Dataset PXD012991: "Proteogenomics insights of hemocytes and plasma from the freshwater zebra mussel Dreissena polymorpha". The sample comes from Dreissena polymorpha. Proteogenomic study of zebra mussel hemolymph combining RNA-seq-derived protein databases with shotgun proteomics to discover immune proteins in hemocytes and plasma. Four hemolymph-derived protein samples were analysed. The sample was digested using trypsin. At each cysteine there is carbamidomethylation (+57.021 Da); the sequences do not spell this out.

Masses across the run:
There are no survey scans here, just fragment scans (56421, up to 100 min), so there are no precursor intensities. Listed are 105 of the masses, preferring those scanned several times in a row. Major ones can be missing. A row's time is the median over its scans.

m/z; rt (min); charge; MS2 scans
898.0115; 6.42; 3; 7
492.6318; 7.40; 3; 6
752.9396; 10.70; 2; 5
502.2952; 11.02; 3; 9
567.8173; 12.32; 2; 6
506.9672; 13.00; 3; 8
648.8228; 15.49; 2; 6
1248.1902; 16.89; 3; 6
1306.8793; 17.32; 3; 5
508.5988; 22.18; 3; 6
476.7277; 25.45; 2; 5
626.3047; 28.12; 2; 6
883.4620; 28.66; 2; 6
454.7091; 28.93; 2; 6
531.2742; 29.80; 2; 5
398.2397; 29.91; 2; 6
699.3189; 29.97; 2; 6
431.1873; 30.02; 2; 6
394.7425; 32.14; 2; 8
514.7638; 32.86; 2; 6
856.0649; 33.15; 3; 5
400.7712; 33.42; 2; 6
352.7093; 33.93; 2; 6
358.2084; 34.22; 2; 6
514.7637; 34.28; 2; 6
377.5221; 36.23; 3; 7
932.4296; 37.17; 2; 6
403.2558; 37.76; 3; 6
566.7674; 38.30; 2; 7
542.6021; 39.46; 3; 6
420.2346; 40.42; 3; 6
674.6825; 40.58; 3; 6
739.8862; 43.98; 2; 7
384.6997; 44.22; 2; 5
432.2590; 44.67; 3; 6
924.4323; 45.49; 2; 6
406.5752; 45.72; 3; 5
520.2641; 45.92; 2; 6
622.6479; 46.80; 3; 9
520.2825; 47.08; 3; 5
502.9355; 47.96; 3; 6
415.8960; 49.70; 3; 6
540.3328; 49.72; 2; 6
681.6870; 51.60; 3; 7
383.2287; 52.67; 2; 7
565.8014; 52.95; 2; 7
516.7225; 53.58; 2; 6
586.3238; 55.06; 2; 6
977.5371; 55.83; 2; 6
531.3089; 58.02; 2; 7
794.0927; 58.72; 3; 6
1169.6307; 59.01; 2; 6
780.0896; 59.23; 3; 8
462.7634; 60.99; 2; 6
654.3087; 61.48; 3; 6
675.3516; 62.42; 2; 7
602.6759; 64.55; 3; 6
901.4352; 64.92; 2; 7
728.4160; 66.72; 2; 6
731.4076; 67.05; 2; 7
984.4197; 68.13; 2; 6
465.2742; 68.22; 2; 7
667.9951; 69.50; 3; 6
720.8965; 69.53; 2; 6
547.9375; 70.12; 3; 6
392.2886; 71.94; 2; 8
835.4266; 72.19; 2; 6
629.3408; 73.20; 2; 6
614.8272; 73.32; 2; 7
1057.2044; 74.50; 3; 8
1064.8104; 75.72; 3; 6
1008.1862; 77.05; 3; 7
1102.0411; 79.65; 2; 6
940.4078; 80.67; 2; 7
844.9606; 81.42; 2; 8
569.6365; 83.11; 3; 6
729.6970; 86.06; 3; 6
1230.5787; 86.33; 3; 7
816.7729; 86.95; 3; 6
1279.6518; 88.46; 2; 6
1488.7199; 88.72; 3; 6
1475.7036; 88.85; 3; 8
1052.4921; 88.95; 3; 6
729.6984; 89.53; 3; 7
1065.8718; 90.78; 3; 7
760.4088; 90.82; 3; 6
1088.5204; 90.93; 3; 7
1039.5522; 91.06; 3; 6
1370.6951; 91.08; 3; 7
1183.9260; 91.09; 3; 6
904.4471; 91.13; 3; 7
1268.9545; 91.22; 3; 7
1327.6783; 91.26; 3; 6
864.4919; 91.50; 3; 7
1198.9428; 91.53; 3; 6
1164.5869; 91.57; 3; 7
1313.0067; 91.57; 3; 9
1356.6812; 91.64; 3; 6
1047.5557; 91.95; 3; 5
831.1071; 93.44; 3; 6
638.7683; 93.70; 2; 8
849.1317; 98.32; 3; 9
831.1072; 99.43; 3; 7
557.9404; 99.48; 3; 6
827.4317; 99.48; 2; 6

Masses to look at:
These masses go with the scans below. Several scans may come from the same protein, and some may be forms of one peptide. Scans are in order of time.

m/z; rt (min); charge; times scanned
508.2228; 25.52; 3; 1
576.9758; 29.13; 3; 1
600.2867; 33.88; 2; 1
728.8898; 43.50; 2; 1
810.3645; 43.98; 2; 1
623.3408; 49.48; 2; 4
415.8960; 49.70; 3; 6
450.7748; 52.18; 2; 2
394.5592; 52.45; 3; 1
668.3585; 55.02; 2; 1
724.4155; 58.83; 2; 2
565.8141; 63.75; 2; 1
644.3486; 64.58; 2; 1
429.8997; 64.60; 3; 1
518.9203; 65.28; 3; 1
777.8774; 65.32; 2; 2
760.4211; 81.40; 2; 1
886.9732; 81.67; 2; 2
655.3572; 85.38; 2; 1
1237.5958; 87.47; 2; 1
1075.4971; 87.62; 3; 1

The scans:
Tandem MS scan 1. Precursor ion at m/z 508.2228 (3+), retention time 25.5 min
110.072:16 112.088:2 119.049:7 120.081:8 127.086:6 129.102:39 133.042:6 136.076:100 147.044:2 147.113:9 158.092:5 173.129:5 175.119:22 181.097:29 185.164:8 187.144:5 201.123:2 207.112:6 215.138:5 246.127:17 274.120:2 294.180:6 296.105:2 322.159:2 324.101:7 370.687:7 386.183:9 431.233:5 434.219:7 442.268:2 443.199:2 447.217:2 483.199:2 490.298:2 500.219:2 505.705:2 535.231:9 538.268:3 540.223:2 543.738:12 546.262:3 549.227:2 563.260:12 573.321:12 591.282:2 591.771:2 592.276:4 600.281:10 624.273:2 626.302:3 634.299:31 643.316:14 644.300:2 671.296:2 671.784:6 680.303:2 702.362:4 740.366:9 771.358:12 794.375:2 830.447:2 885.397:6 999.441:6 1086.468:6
Interpreted peaks:
110.07: imm. H
112.09: imm. R-NH3
133.04: imm. C(cam)
136.08: imm. Y
158.09: y1-NH3+
173.13: int LS-CO
175.12: y1+
201.12: int LS
246.13: int CL-CO
274.12: int CL
296.11: a2+
324.10: b2+
386.18: y6++
434.22: y3+
443.20: y7++
500.22: y8++
535.23: y9-NH3++
543.74: y9++
563.26: y4+
591.28: y10-H2O++
591.77: y10-NH3++
600.28: y10++
634.30: y5+
671.30: y11-H2O++
671.78: y11-NH3++
680.30: y11++
771.36: y6+
885.40: y7+
999.44: y8+
1086.47: y9+
Sequence: YCLSNNHAECVR, 0.99
From: Ion transport domain-containing protein (DPMN_183522, A0A9D4DJ49)

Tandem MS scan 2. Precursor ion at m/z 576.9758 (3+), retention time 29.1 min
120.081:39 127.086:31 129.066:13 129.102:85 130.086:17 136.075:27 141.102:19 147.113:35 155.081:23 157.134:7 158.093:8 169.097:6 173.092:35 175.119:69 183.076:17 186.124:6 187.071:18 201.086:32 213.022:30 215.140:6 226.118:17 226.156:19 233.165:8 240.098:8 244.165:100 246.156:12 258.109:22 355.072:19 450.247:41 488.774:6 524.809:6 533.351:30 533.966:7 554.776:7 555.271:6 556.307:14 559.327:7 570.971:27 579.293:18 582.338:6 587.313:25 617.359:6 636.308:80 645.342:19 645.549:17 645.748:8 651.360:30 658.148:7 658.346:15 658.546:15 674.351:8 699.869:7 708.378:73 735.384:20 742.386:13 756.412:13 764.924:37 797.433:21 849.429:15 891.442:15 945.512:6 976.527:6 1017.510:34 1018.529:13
Interpreted peaks:
120.08: imm. F
141.10: int PA-CO
158.09: y1-NH3+
169.10: int PA
173.09: a2+
175.12: y1+
183.08: b2-H2O+
187.07: int GE
201.09: b2+
246.16: y2+
450.25: y4+
488.77: b9-H2O++
533.97: y15+++
556.31: b5+
570.97: parent-H2O+++
579.29: y5+
587.31: y11++
636.31: y6+
651.36: y12++
699.87: y13-NH3++
708.38: y13++
735.38: y7+
742.39: b14++
756.41: y14-NH3++
764.92: y14++
849.43: y8+
976.53: b9-H2O+
1017.51: y10+
Sequence: EALNKRPANVGEGFAR, 0.99
From: Uncharacterized protein (DPMN_029311, A0A9D4RH05)

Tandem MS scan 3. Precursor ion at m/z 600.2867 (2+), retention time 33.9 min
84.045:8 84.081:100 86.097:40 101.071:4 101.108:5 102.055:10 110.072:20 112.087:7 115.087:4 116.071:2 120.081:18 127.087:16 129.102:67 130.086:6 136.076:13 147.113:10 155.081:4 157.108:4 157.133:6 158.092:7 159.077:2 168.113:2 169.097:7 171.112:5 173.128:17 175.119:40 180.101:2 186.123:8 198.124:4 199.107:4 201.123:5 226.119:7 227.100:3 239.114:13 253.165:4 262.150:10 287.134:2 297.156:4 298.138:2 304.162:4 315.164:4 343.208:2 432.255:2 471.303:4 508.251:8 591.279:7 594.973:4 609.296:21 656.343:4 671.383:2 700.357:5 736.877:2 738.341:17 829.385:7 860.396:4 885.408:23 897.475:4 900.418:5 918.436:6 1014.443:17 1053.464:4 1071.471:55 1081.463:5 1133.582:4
Interpreted peaks:
84.05: imm. E-H2O
84.08: imm. K-NH3
101.11: a1+
102.06: imm. E
112.09: imm. R-NH3
120.08: imm. F
157.11: y1-H2O+
158.09: y1-NH3+
168.11: b2-H2O+
169.10: b2-NH3+
175.12: y1+
186.12: b2+
287.13: y2-NH3+
297.16: b3-H2O+
298.14: b3-NH3+
304.16: y2+
315.16: b3+
508.25: y4+
591.28: b5+
609.30: y5+
738.34: y6+
885.41: y7+
1014.44: y8+
1053.46: y9-H2O+
1071.47: y9+
Sequence: KGEFETGFER, 0.99
From: Tr-type G domain-containing protein (DPMN_181602, A0A9D4DE13)

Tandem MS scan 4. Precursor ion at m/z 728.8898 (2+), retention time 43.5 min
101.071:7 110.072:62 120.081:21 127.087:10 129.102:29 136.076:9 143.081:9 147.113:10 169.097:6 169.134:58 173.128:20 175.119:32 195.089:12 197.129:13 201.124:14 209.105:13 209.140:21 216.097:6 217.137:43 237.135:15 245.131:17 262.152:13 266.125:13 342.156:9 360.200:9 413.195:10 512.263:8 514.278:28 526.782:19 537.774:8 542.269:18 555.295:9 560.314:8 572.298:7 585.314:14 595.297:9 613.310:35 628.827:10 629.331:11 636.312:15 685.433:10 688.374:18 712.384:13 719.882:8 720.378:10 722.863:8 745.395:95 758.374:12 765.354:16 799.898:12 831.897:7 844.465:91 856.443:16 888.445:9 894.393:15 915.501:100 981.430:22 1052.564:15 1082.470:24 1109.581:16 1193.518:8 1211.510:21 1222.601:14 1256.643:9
Interpreted peaks:
110.07: imm. H
120.08: imm. F
143.08: int AA
173.13: a2+
175.12: y1+
195.09: int GH
201.12: b2+
209.11: int HA
262.15: y2+
266.13: int GHA
342.16: int FGH
413.20: int FGHA
514.28: a5+
526.78: y12++
542.27: b5+
555.30: y13++
560.31: y6+
585.31: a6+
595.30: b6-H2O+
613.31: b6+
628.83: y14++
629.33: y14++ iso1
688.37: y8+
712.38: b7+
719.88: parent-H2O++
720.38: parent-NH3++
745.40: y9+
844.47: y10+
915.50: y11+
1052.56: y12+
1109.58: y13+
1256.64: y14+
Sequence: SLFGHAVGGAAGAVSR, 0.99
From: Uncharacterized protein (DPMN_029311, A0A9D4RH05)

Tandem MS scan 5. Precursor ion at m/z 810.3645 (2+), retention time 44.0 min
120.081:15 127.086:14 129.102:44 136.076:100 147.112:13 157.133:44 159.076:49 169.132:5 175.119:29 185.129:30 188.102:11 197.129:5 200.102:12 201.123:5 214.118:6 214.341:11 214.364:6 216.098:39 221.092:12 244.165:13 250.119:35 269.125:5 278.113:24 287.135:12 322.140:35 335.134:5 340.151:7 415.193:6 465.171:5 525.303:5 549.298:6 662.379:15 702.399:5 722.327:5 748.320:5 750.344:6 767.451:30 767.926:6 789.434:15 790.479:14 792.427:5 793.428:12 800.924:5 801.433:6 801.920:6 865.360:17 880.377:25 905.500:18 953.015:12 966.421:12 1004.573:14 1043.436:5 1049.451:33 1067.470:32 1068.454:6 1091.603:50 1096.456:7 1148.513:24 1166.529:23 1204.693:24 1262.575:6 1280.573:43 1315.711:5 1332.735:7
Interpreted peaks:
136.08: imm. Y
157.13: a2+
159.08: y2-H2O+
185.13: b2+
201.12: int TV
214.12: int VN
221.09: int YG
250.12: int NY-CO
278.11: int NY
322.14: y3-H2O+
335.13: int NYG
340.15: y3+
465.17: int DPDH
722.33: b13++
750.34: b7+
865.36: b8+
966.42: b9+
1049.45: b10-H2O+
1067.47: b10+
1148.51: b11-H2O+
1166.53: b11+
1262.58: b12-H2O+
1280.57: b12+
Sequence: ALTDPDHDTTVNYGT, 0.99
From: Heme transporter hrg-1 (DPMN_002015, A0A9D4RQU6)

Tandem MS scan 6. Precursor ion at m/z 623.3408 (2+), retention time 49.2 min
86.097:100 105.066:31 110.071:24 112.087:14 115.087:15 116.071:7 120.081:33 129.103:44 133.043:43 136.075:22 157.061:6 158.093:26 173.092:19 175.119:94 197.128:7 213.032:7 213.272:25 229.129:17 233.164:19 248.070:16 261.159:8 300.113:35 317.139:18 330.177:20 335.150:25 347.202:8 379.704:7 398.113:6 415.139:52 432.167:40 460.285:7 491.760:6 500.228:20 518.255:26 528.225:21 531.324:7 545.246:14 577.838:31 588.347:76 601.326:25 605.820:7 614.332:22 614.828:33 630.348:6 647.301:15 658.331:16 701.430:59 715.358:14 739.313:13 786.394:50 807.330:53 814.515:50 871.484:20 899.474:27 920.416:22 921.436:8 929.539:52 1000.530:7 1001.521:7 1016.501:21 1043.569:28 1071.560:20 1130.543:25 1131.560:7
Interpreted peaks:
86.10: imm. L/I
112.09: imm. R-NH3
133.04: a1+
158.09: y1-NH3+
173.09: int TA
175.12: y1+
229.13: y2-NH3+
300.11: b2-NH3+
317.14: b2+
330.18: y3-NH3+
347.20: y3+
415.14: b3-NH3+
432.17: b3+
460.29: y4+
491.76: b9-H2O++
528.23: b4-NH3+
531.32: y5+
545.25: b4+
588.35: y6+
614.33: parent-H2O++
614.83: parent-NH3++
658.33: b5+
701.43: y7+
715.36: b6+
786.39: b7+
814.52: y8+
871.48: a8+
899.47: b8+
929.54: y9+
1000.53: b9+
1043.57: a10+
1071.56: b10+
Sequence: CRDIIGALTAR, 0.99
From: Uncharacterized protein (DPMN_028424, A0A9D4LUP7)

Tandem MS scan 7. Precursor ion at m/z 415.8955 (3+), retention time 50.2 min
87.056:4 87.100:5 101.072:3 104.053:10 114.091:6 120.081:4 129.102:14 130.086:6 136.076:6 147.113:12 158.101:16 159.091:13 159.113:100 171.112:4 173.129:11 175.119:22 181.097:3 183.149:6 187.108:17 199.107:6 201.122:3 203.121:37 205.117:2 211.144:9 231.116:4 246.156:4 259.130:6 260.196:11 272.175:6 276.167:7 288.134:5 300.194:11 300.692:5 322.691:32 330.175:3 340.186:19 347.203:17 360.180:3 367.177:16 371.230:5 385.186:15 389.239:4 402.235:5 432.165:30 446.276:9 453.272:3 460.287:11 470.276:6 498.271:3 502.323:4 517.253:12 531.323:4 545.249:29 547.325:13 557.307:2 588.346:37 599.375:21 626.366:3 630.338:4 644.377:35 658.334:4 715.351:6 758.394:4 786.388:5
The same neutral mass as scan 6, in a different charge state. The peaks in common include that scan's b5+, b6+, b7+, y1+, y3+, y4+, y5+ and y6+.
Interpreted peaks:
175.12: y1+
246.16: y2+
272.18: y8+++
330.18: y3-NH3+
347.20: y3+
385.19: b7-NH3++
432.17: b3+
460.29: y4+
517.25: a4+
531.32: y5+
545.25: b4+
588.35: y6+
630.34: a5+
658.33: b5+
715.35: b6+
758.39: a7+
786.39: b7+
Sequence: CRDIIGALTAR, 0.99
From: Uncharacterized protein (DPMN_028424, A0A9D4LUP7)

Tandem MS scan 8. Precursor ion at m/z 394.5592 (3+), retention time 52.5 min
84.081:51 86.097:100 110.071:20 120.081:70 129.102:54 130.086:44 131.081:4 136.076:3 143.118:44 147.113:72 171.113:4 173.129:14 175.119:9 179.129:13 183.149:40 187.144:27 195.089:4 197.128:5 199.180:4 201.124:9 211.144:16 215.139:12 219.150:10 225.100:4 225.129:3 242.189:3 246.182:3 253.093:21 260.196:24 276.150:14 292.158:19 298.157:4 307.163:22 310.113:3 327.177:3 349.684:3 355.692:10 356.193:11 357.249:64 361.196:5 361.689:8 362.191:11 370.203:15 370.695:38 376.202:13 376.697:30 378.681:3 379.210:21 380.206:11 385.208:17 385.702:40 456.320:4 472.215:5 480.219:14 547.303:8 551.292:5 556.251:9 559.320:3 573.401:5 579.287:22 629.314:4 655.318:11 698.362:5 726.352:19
Interpreted peaks:
84.08: imm. K-NH3
86.10: imm. L/I
110.07: imm. H
120.08: imm. F
129.10: y1-H2O+
130.09: y1-NH3+
143.12: a2+
147.11: y1+
171.11: b2+
179.13: y3++
183.15: int PL-CO
195.09: int HG
197.13: int VP
211.14: int PL
225.10: int DH-CO
253.09: int DH
260.20: y2+
310.11: int DHG
357.25: y3+
456.32: y4+
480.22: b5+
551.29: a6+
579.29: b6+
698.36: a7+
726.35: b7+
Sequence: GLDHGVFVPLK, 0.99
From: Extradiol ring-cleavage dioxygenase class III enzyme subunit B domain-containing protein (DPMN_004515, A0A9D4MQG6)

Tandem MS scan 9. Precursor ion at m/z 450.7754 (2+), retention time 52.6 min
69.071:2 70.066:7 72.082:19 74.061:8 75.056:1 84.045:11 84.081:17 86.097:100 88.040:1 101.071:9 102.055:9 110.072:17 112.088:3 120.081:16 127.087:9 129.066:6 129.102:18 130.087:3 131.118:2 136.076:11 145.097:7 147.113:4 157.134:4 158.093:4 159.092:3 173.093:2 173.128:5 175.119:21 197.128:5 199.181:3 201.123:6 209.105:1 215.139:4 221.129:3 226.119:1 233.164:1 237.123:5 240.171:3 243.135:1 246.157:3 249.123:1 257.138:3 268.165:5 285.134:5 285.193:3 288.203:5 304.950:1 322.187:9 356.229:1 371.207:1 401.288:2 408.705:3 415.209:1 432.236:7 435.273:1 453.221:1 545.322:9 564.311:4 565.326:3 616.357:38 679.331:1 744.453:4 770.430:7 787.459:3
Interpreted peaks:
86.10: imm. L/I
112.09: imm. R-NH3
158.09: y1-NH3+
159.09: imm. W
175.12: y1+
246.16: y2+
268.17: b2-NH3+
285.19: b2+
356.23: b3+
371.21: int ALW
415.21: y3-NH3+
432.24: y3+
545.32: y4+
616.36: y5+
770.43: y6-NH3+
787.46: y6+
Sequence: IK[Carbamyl]ALWAR, 0.90
From: Cytosol aminopeptidase (DPMN_167154, A0A9D4IYI9)

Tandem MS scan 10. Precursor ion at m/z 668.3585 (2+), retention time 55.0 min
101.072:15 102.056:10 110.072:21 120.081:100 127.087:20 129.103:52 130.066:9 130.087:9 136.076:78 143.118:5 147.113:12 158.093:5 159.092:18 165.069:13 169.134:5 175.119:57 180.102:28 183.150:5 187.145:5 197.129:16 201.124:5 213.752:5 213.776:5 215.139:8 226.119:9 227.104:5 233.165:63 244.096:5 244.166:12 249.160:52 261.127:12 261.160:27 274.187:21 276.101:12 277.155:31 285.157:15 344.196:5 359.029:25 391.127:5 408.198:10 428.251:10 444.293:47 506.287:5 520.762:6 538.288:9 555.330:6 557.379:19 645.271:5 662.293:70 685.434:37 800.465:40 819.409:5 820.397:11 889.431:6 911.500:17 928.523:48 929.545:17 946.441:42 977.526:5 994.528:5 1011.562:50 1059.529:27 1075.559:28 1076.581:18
Interpreted peaks:
101.07: imm. Q
120.08: imm. F
158.09: y1-NH3+
175.12: y1+
233.17: a2+
261.16: b2+
274.19: y2+
344.20: b3-CH4SO+
391.13: int M[Oxidation]QD
408.20: b3+
444.29: y4+
506.29: y9-CH4SO++
538.29: y9++
557.38: y5+
685.43: y6+
800.47: y7+
911.50: y8-NH3+
928.52: y8+
1011.56: y9-CH4SO+
1075.56: y9+
Sequence: FIM[Oxidation]QDQIGIVR, 0.99
From: Tr-type G domain-containing protein (DPMN_181602, A0A9D4DE13)

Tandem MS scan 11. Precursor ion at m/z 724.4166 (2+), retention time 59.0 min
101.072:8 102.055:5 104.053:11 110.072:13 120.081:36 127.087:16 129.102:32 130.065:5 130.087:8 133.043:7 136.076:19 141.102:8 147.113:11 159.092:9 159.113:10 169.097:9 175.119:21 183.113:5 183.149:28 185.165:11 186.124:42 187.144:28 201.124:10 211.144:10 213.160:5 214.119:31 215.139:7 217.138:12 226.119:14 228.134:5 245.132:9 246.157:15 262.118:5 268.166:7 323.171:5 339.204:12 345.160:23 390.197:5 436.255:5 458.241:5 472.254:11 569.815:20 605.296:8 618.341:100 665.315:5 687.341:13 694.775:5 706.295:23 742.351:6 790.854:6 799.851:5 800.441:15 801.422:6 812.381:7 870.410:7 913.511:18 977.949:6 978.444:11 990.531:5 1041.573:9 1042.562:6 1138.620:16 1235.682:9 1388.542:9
Interpreted peaks:
101.07: imm. Q
102.06: imm. E
175.12: y1+
185.17: a2+
213.16: b2+
246.16: y2+
323.17: int PPQ
339.20: int PQL
436.26: int PPQL
472.25: y4+
569.82: y10++
618.34: y11++
687.34: y6+
913.51: y8+
1041.57: y9+
1138.62: y10+
1235.68: y11+
Sequence: IVPPQLLSQPEAR, 0.99
From: Bifunctional lysine-specific demethylase and histidyl-hydroxylase (DPMN_099504, A0A9D4LFL0)
Likely co-fragmented peptide: NVMLLPIGACDDGAHSQNEK/3 at m/z 723.67, with y1+ 147.11, b2+ 214.12, b3+ 345.16, y3+ 390.20, b4+ 458.24, y6+ 742.35, y8+ 870.41, y13+ 1388.54

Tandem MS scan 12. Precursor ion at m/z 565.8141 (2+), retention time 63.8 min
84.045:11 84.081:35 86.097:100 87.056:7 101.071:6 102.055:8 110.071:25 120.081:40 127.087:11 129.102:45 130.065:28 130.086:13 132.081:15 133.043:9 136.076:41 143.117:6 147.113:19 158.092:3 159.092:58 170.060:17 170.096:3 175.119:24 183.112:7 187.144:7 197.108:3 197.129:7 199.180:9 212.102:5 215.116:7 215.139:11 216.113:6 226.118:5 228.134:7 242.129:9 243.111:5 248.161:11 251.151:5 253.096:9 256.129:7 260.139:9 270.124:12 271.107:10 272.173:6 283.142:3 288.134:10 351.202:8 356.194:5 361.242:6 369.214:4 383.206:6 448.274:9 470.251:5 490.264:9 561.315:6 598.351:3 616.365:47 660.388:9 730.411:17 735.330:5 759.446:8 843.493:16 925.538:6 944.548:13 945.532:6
Interpreted peaks:
84.08: imm. K-NH3
86.10: imm. L/I
87.06: imm. N
129.10: y1-H2O+
130.09: y1-NH3+
147.11: y1+
159.09: imm. W
187.14: int TL-CO
197.13: int TL-H2O
212.10: int NP
215.14: int TL
228.13: int LN
248.16: y2+
251.15: y5-H2O++
256.13: int PAS
260.14: a2+
270.12: b2-H2O+
283.14: int NPA
288.13: b2+
361.24: y3+
369.21: int PASL
383.21: b3-H2O+
448.27: y4+
598.35: y6-H2O+
616.37: y6+
730.41: y7+
843.49: y8+
944.55: y9+
Sequence: WTLNPASLTK, 0.99
From: Ion transport domain-containing protein (DPMN_183522, A0A9D4DJ49)

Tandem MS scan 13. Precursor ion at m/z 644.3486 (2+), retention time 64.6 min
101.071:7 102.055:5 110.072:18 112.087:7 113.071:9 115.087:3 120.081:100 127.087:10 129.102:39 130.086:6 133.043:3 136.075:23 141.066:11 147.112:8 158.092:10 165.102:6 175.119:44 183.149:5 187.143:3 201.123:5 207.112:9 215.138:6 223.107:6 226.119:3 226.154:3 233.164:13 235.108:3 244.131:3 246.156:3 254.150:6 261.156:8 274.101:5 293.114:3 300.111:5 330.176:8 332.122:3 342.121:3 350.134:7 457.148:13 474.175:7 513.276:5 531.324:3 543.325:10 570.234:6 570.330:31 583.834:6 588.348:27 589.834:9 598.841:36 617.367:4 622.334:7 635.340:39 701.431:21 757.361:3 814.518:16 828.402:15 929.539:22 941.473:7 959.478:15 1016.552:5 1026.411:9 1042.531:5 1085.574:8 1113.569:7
Compared with scan 6, this peptide measures about 42.02 Da heavier. Recurring here: scan 6's y1+, y5+, y6+, y7+, y8+ and y9+. Shifted by that mass: that scan's b3+ to 474.18, b6+ to 757.36, b7+ to 828.40, b9+ to 1042.53, b10+ to 1113.57.
Interpreted peaks:
112.09: imm. R-NH3
133.04: imm. C(cam)
158.09: y1-NH3+
175.12: y1+
246.16: y2+
330.18: y3-NH3+
342.12: b2-NH3+
457.15: b3-NH3+
474.18: b3+
531.32: y5+
543.33: y10++
570.23: b4-NH3+
570.33: y6-H2O+
588.35: y6+
635.34: parent-H2O++
701.43: y7+
757.36: b6+
814.52: y8+
828.40: b7+
929.54: y9+
1042.53: b9+
1085.57: a10+
1113.57: b10+
Sequence: [Acetyl]-CRDIIGALTAR, 0.85
From: Uncharacterized protein (DPMN_028424, A0A9D4LUP7)

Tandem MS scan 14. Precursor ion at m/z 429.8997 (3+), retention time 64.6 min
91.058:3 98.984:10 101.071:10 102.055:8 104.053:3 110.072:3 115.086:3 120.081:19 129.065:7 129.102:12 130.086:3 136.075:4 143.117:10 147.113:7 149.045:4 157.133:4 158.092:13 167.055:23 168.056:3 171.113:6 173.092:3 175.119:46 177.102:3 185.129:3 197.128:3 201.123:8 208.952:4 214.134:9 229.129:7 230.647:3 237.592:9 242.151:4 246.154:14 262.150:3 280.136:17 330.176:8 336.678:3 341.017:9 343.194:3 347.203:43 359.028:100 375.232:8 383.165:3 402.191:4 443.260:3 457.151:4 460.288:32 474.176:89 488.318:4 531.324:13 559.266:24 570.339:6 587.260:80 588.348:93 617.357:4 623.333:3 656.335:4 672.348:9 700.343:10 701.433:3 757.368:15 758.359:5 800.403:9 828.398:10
Same neutral mass as scan 13, in a different charge state and at about the same time. Shared peaks include scan 13's b3+, b6+, b7+, y1+, y2+, y5+, y6+ and y7+.
Interpreted peaks:
101.07: int GA-CO
129.07: int GA
143.12: int IG-CO
157.13: int AL-CO
158.09: y1-NH3+
171.11: int IG
173.09: int TA
175.12: y1+
185.13: int AL
229.13: y2-NH3+
230.65: y4++
237.59: b3++
242.15: int IGA
246.15: y2+
330.18: y3-NH3+
347.20: y3+
443.26: y4-NH3+
457.15: b3-NH3+
460.29: y4+
474.18: b3+
531.32: y5+
559.27: a4+
570.34: y6-H2O+
587.26: b4+
588.35: y6+
672.35: a5+
700.34: b5+
701.43: y7+
757.37: b6+
800.40: a7+
828.40: b7+
Sequence: [Acetyl]-CRDIIGALTAR, 0.85
From: Uncharacterized protein (DPMN_028424, A0A9D4LUP7)

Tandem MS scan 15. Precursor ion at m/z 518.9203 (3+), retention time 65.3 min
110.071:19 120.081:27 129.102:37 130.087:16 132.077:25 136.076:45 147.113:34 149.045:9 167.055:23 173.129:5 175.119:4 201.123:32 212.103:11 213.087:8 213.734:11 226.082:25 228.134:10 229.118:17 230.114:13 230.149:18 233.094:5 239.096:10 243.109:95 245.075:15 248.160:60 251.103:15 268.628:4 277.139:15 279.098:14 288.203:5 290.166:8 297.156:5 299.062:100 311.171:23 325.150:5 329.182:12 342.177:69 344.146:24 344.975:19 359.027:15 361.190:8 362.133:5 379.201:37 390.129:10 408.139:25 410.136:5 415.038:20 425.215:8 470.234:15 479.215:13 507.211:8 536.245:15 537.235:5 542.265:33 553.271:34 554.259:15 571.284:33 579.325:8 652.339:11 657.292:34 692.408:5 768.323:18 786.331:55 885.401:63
Interpreted peaks:
129.10: y1-H2O+
130.09: y1-NH3+
136.08: imm. Y
147.11: y1+
173.13: int TV-CO
201.12: int TV
212.10: int QT-H2O
226.08: b2-NH3+
228.13: int QV
229.12: int VE
230.11: int QT
230.15: y2-H2O+
233.09: int MT
243.11: b2+
245.08: int ED
248.16: y2+
251.10: int DY-CO
279.10: int DY
311.17: int VQT-H2O
325.15: b3-NH3+
329.18: int VQT
342.18: b3+
344.15: int VED
361.19: y3-H2O+
379.20: y3+
390.13: int EDY-H2O
408.14: int EDY
410.14: int DYM
470.23: b4+
507.21: int VEDY
542.27: y4+
553.27: b5-H2O+
554.26: b5-NH3+
571.28: b5+
652.34: b6-H2O+
657.29: y5+
768.32: y6-H2O+
786.33: y6+
885.40: y7+
Sequence: NQVQTVVEDYMTK, 0.99
From: Tetraspanin (DPMN_123724, A0A9D4GQW6)

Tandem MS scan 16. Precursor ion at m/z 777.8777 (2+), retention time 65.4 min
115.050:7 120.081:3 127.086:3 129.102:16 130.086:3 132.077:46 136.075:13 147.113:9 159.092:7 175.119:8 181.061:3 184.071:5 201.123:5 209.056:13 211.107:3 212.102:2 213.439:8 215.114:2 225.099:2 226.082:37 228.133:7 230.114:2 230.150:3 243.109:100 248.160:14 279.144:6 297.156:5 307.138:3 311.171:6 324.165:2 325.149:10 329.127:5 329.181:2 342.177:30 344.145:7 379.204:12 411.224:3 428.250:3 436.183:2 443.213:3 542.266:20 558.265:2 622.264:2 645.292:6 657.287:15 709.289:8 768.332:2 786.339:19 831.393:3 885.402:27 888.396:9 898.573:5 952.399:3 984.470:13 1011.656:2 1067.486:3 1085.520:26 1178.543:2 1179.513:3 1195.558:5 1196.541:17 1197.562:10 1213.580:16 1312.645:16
Same neutral mass as scan 15, at another charge and at about the same time. Recurring here: that scan's b3+, y1+, y2+, y3+, y4+, y5+, y6+ and y7+.
Interpreted peaks:
129.10: y1-H2O+
130.09: y1-NH3+
136.08: imm. Y
147.11: y1+
201.12: int TV
212.10: int QT-H2O
215.11: a2+
225.10: b2-H2O+
226.08: b2-NH3+
228.13: int QV
230.11: int QT
230.15: y2-H2O+
243.11: b2+
248.16: y2+
311.17: int VQT-H2O
324.17: b3-H2O+
325.15: b3-NH3+
329.18: int VQT
342.18: b3+
344.15: int VED
379.20: y3+
428.25: int VQTV
443.21: int VVED
542.27: y4+
657.29: y5+
768.33: y6-H2O+
786.34: y6+
885.40: y7+
984.47: y8+
1085.52: y9+
1195.56: y10-H2O+
1196.54: y10-NH3+
1213.58: y10+
1312.65: y11+
Sequence: NQVQTVVEDYMTK, 0.99
From: Tetraspanin (DPMN_123724, A0A9D4GQW6)

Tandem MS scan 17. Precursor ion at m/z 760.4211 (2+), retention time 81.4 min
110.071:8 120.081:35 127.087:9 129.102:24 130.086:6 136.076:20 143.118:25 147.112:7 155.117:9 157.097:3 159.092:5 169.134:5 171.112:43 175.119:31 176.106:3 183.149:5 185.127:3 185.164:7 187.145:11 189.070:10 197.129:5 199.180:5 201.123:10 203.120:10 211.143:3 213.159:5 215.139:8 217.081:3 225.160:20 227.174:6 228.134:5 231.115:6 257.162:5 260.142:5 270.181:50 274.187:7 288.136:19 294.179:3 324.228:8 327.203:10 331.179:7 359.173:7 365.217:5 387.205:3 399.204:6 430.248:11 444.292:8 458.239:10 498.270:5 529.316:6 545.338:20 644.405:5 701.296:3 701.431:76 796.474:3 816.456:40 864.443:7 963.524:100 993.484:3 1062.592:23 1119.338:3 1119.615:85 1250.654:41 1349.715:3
Interpreted peaks:
120.08: imm. F
129.10: int GV-CO
143.12: a2+
157.10: int GV
171.11: b2+
175.12: y1+
185.16: int LV-CO
189.07: int MG
201.12: int VT
203.12: int VM-CO
213.16: int LV
231.12: int VM
257.16: y2-NH3+
270.18: b3+
274.19: y2+
288.14: int VMG
387.21: int VMGV
430.25: a5+
444.29: y4+
458.24: b5+
545.34: y5+
644.41: y6+
701.43: y7+
816.46: y8+
963.52: y9+
1062.59: y10+
1119.62: y11+
1250.65: y12+
1349.72: y13+
Sequence: GLVMGVFDGVTGIVR, 0.99
From: Uncharacterized protein (DPMN_029311, A0A9D4RH05)

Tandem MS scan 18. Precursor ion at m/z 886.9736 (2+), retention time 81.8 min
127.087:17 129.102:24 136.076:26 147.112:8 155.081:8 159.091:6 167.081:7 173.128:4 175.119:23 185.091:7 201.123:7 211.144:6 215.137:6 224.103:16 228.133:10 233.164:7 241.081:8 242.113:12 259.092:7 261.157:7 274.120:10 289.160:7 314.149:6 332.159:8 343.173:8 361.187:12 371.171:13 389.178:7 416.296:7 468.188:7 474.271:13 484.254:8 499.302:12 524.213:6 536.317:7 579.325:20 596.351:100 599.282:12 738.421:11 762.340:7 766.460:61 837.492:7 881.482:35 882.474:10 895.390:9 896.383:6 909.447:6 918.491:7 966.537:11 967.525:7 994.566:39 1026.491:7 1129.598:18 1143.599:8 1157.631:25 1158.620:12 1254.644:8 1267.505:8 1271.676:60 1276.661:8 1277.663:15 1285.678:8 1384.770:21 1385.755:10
Interpreted peaks:
127.09: a2+
136.08: imm. Y
155.08: b2+
167.08: int PS-H2O
175.12: y1+
185.09: int PS
211.14: int LP
224.10: b3-H2O+
228.13: int IN
242.11: b3+
289.16: y2+
314.15: int PSF-H2O
332.16: int PSF
361.19: a4+
371.17: b4-H2O+
389.18: b4+
484.25: b5-H2O+
499.30: y4+
579.33: y10++
596.35: y5+
599.28: b6-NH3+
762.34: b7-NH3+
766.46: y7+
881.48: y8+
994.57: y9+
1157.63: y10+
1254.64: y11-NH3+
1271.68: y11+
1384.77: y12+
Sequence: GPSFINYLDGLPPINR, 0.99
From: Tr-type G domain-containing protein (DPMN_181602, A0A9D4DE13)

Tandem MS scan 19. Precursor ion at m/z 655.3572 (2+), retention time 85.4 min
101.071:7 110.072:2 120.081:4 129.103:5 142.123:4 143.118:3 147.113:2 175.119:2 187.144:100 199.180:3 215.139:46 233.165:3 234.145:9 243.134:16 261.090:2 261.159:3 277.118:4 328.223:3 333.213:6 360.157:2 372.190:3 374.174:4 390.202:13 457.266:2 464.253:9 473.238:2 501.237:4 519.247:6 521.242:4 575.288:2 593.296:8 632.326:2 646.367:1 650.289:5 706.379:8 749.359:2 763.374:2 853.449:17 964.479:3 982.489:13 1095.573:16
Interpreted peaks:
120.08: imm. F
129.10: y1-H2O+
147.11: y1+
187.14: a2+
215.14: b2+
233.17: int FI-CO
234.15: y2+
243.13: int IE
261.09: int EM
261.16: int FI
277.12: int EF
328.22: b3+
333.21: y3+
360.16: int EMV
372.19: int IEF-H2O
374.17: int IEM
390.20: int IEF
457.27: b4+
464.25: y4+
519.25: int EFIE
521.24: int FIEM
575.29: y5-H2O+
593.30: y5+
706.38: y6+
853.45: y7+
964.48: y8-H2O+
982.49: y8+
1095.57: y9+
Sequence: TIIEFIEMVSK, 0.99
From: Cytosol aminopeptidase (DPMN_167154, A0A9D4IYI9)

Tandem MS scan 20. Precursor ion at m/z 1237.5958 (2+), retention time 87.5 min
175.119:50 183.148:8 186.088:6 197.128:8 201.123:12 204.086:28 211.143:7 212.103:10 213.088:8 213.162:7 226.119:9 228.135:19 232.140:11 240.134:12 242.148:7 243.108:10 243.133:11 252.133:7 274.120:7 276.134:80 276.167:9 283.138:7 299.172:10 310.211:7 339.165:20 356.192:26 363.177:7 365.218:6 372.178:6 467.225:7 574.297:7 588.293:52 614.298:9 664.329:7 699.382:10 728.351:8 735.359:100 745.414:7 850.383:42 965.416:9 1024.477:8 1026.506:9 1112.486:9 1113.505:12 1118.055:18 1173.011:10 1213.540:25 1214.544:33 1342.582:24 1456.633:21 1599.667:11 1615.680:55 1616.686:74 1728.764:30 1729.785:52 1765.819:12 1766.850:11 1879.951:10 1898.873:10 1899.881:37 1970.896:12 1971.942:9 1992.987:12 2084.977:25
Interpreted peaks:
175.12: y1+
186.09: int NA
226.12: int PQ
228.14: int IN
232.14: y2+
242.15: int QI
243.11: int NAG
243.13: int LE
274.12: int IC
276.13: b2+
299.17: int INA
356.19: int QIN
363.18: y3+
574.30: b5+
588.29: y5+
614.30: b6-NH3+
735.36: y6+
850.38: y7+
965.42: y8+
1112.49: y9+
1213.54: y10+
1214.54: y10+ iso1
1342.58: y11+
1615.68: y13+
1616.69: y13+ iso1
1728.76: y14+
1898.87: y16+
1899.88: y16+ iso1
Sequence: FQINAGLICLETFDDFPQMGR with an M+2 precursor, 0.99
From: Tr-type G domain-containing protein (DPMN_181602, A0A9D4DE13)

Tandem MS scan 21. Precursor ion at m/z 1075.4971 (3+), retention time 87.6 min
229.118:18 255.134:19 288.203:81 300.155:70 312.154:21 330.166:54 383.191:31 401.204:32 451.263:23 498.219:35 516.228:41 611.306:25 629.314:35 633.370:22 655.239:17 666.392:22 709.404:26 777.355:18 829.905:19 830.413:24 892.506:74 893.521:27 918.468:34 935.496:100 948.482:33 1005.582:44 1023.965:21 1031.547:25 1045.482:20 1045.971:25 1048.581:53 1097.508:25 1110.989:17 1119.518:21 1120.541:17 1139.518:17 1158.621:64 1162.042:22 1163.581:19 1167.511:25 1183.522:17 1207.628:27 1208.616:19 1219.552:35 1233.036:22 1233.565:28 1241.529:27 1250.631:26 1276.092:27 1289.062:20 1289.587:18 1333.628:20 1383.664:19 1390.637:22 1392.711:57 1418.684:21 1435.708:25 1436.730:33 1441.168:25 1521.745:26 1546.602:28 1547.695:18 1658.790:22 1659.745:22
Interpreted peaks: no ion series assigned
Sequence: unknown

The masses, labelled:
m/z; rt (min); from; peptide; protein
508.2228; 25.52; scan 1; YCLSNNHAECVR; Ion transport domain-containing protein (A0A9D4DJ49)
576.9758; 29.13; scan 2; EALNKRPANVGEGFAR; Uncharacterized protein (A0A9D4RH05)
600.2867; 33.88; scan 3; KGEFETGFER; Tr-type G domain-containing protein (A0A9D4DE13)
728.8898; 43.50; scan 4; SLFGHAVGGAAGAVSR; Uncharacterized protein (A0A9D4RH05)
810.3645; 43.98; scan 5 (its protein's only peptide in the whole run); ALTDPDHDTTVNYGT; Heme transporter hrg-1 (A0A9D4RQU6) (rests on one peptide)
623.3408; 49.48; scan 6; CRDIIGALTAR; Uncharacterized protein (A0A9D4LUP7)
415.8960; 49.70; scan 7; CRDIIGALTAR; Uncharacterized protein (A0A9D4LUP7)
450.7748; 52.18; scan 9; IK[Carbamyl]ALWAR; Cytosol aminopeptidase (A0A9D4IYI9)
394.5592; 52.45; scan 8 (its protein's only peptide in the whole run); GLDHGVFVPLK; Extradiol ring-cleavage dioxygenase class III enzyme subunit B domain-containing protein (A0A9D4MQG6) (rests on one peptide)
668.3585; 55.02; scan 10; FIM[Oxidation]QDQIGIVR; Tr-type G domain-containing protein (A0A9D4DE13)
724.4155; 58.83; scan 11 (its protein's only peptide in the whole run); IVPPQLLSQPEAR; Bifunctional lysine-specific demethylase and histidyl-hydroxylase (A0A9D4LFL0) (rests on one peptide)
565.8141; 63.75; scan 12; WTLNPASLTK; Ion transport domain-containing protein (A0A9D4DJ49)
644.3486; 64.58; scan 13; [Acetyl]-CRDIIGALTAR; Uncharacterized protein (A0A9D4LUP7)
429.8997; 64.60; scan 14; [Acetyl]-CRDIIGALTAR; Uncharacterized protein (A0A9D4LUP7)
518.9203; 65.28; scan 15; NQVQTVVEDYMTK; Tetraspanin (A0A9D4GQW6)
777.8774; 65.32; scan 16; NQVQTVVEDYMTK; Tetraspanin (A0A9D4GQW6)
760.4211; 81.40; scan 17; GLVMGVFDGVTGIVR; Uncharacterized protein (A0A9D4RH05)
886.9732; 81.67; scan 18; GPSFINYLDGLPPINR; Tr-type G domain-containing protein (A0A9D4DE13)
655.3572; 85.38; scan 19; TIIEFIEMVSK; Cytosol aminopeptidase (A0A9D4IYI9)
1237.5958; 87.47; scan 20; FQINAGLICLETFDDFPQMGR with an M+2 precursor; Tr-type G domain-containing protein (A0A9D4DE13)
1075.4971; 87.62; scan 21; unknown; -

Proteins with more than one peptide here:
- Scans 1 and 12: 2 peptides of Ion transport domain-containing protein (DPMN_183522, A0A9D4DJ49). These scans cover residues 90-99 and 617-628 of its 1211 residues.
- Scans 2, 4 and 17: 3 peptides of Uncharacterized protein (DPMN_029311, A0A9D4RH05). These scans cover residues 860-875, 899-914 and 918-932 of its 1128 residues.
- Scans 3, 10, 18 and 20: 4 peptides of Tr-type G domain-containing protein (DPMN_181602, A0A9D4DE13). These scans cover residues 247-256, 343-358 and 506-537 of its 580 residues.
- Scans 9 and 19: 2 peptides of Cytosol aminopeptidase (DPMN_167154, A0A9D4IYI9). These scans cover residues 166-172 and 490-500 of its 505 residues.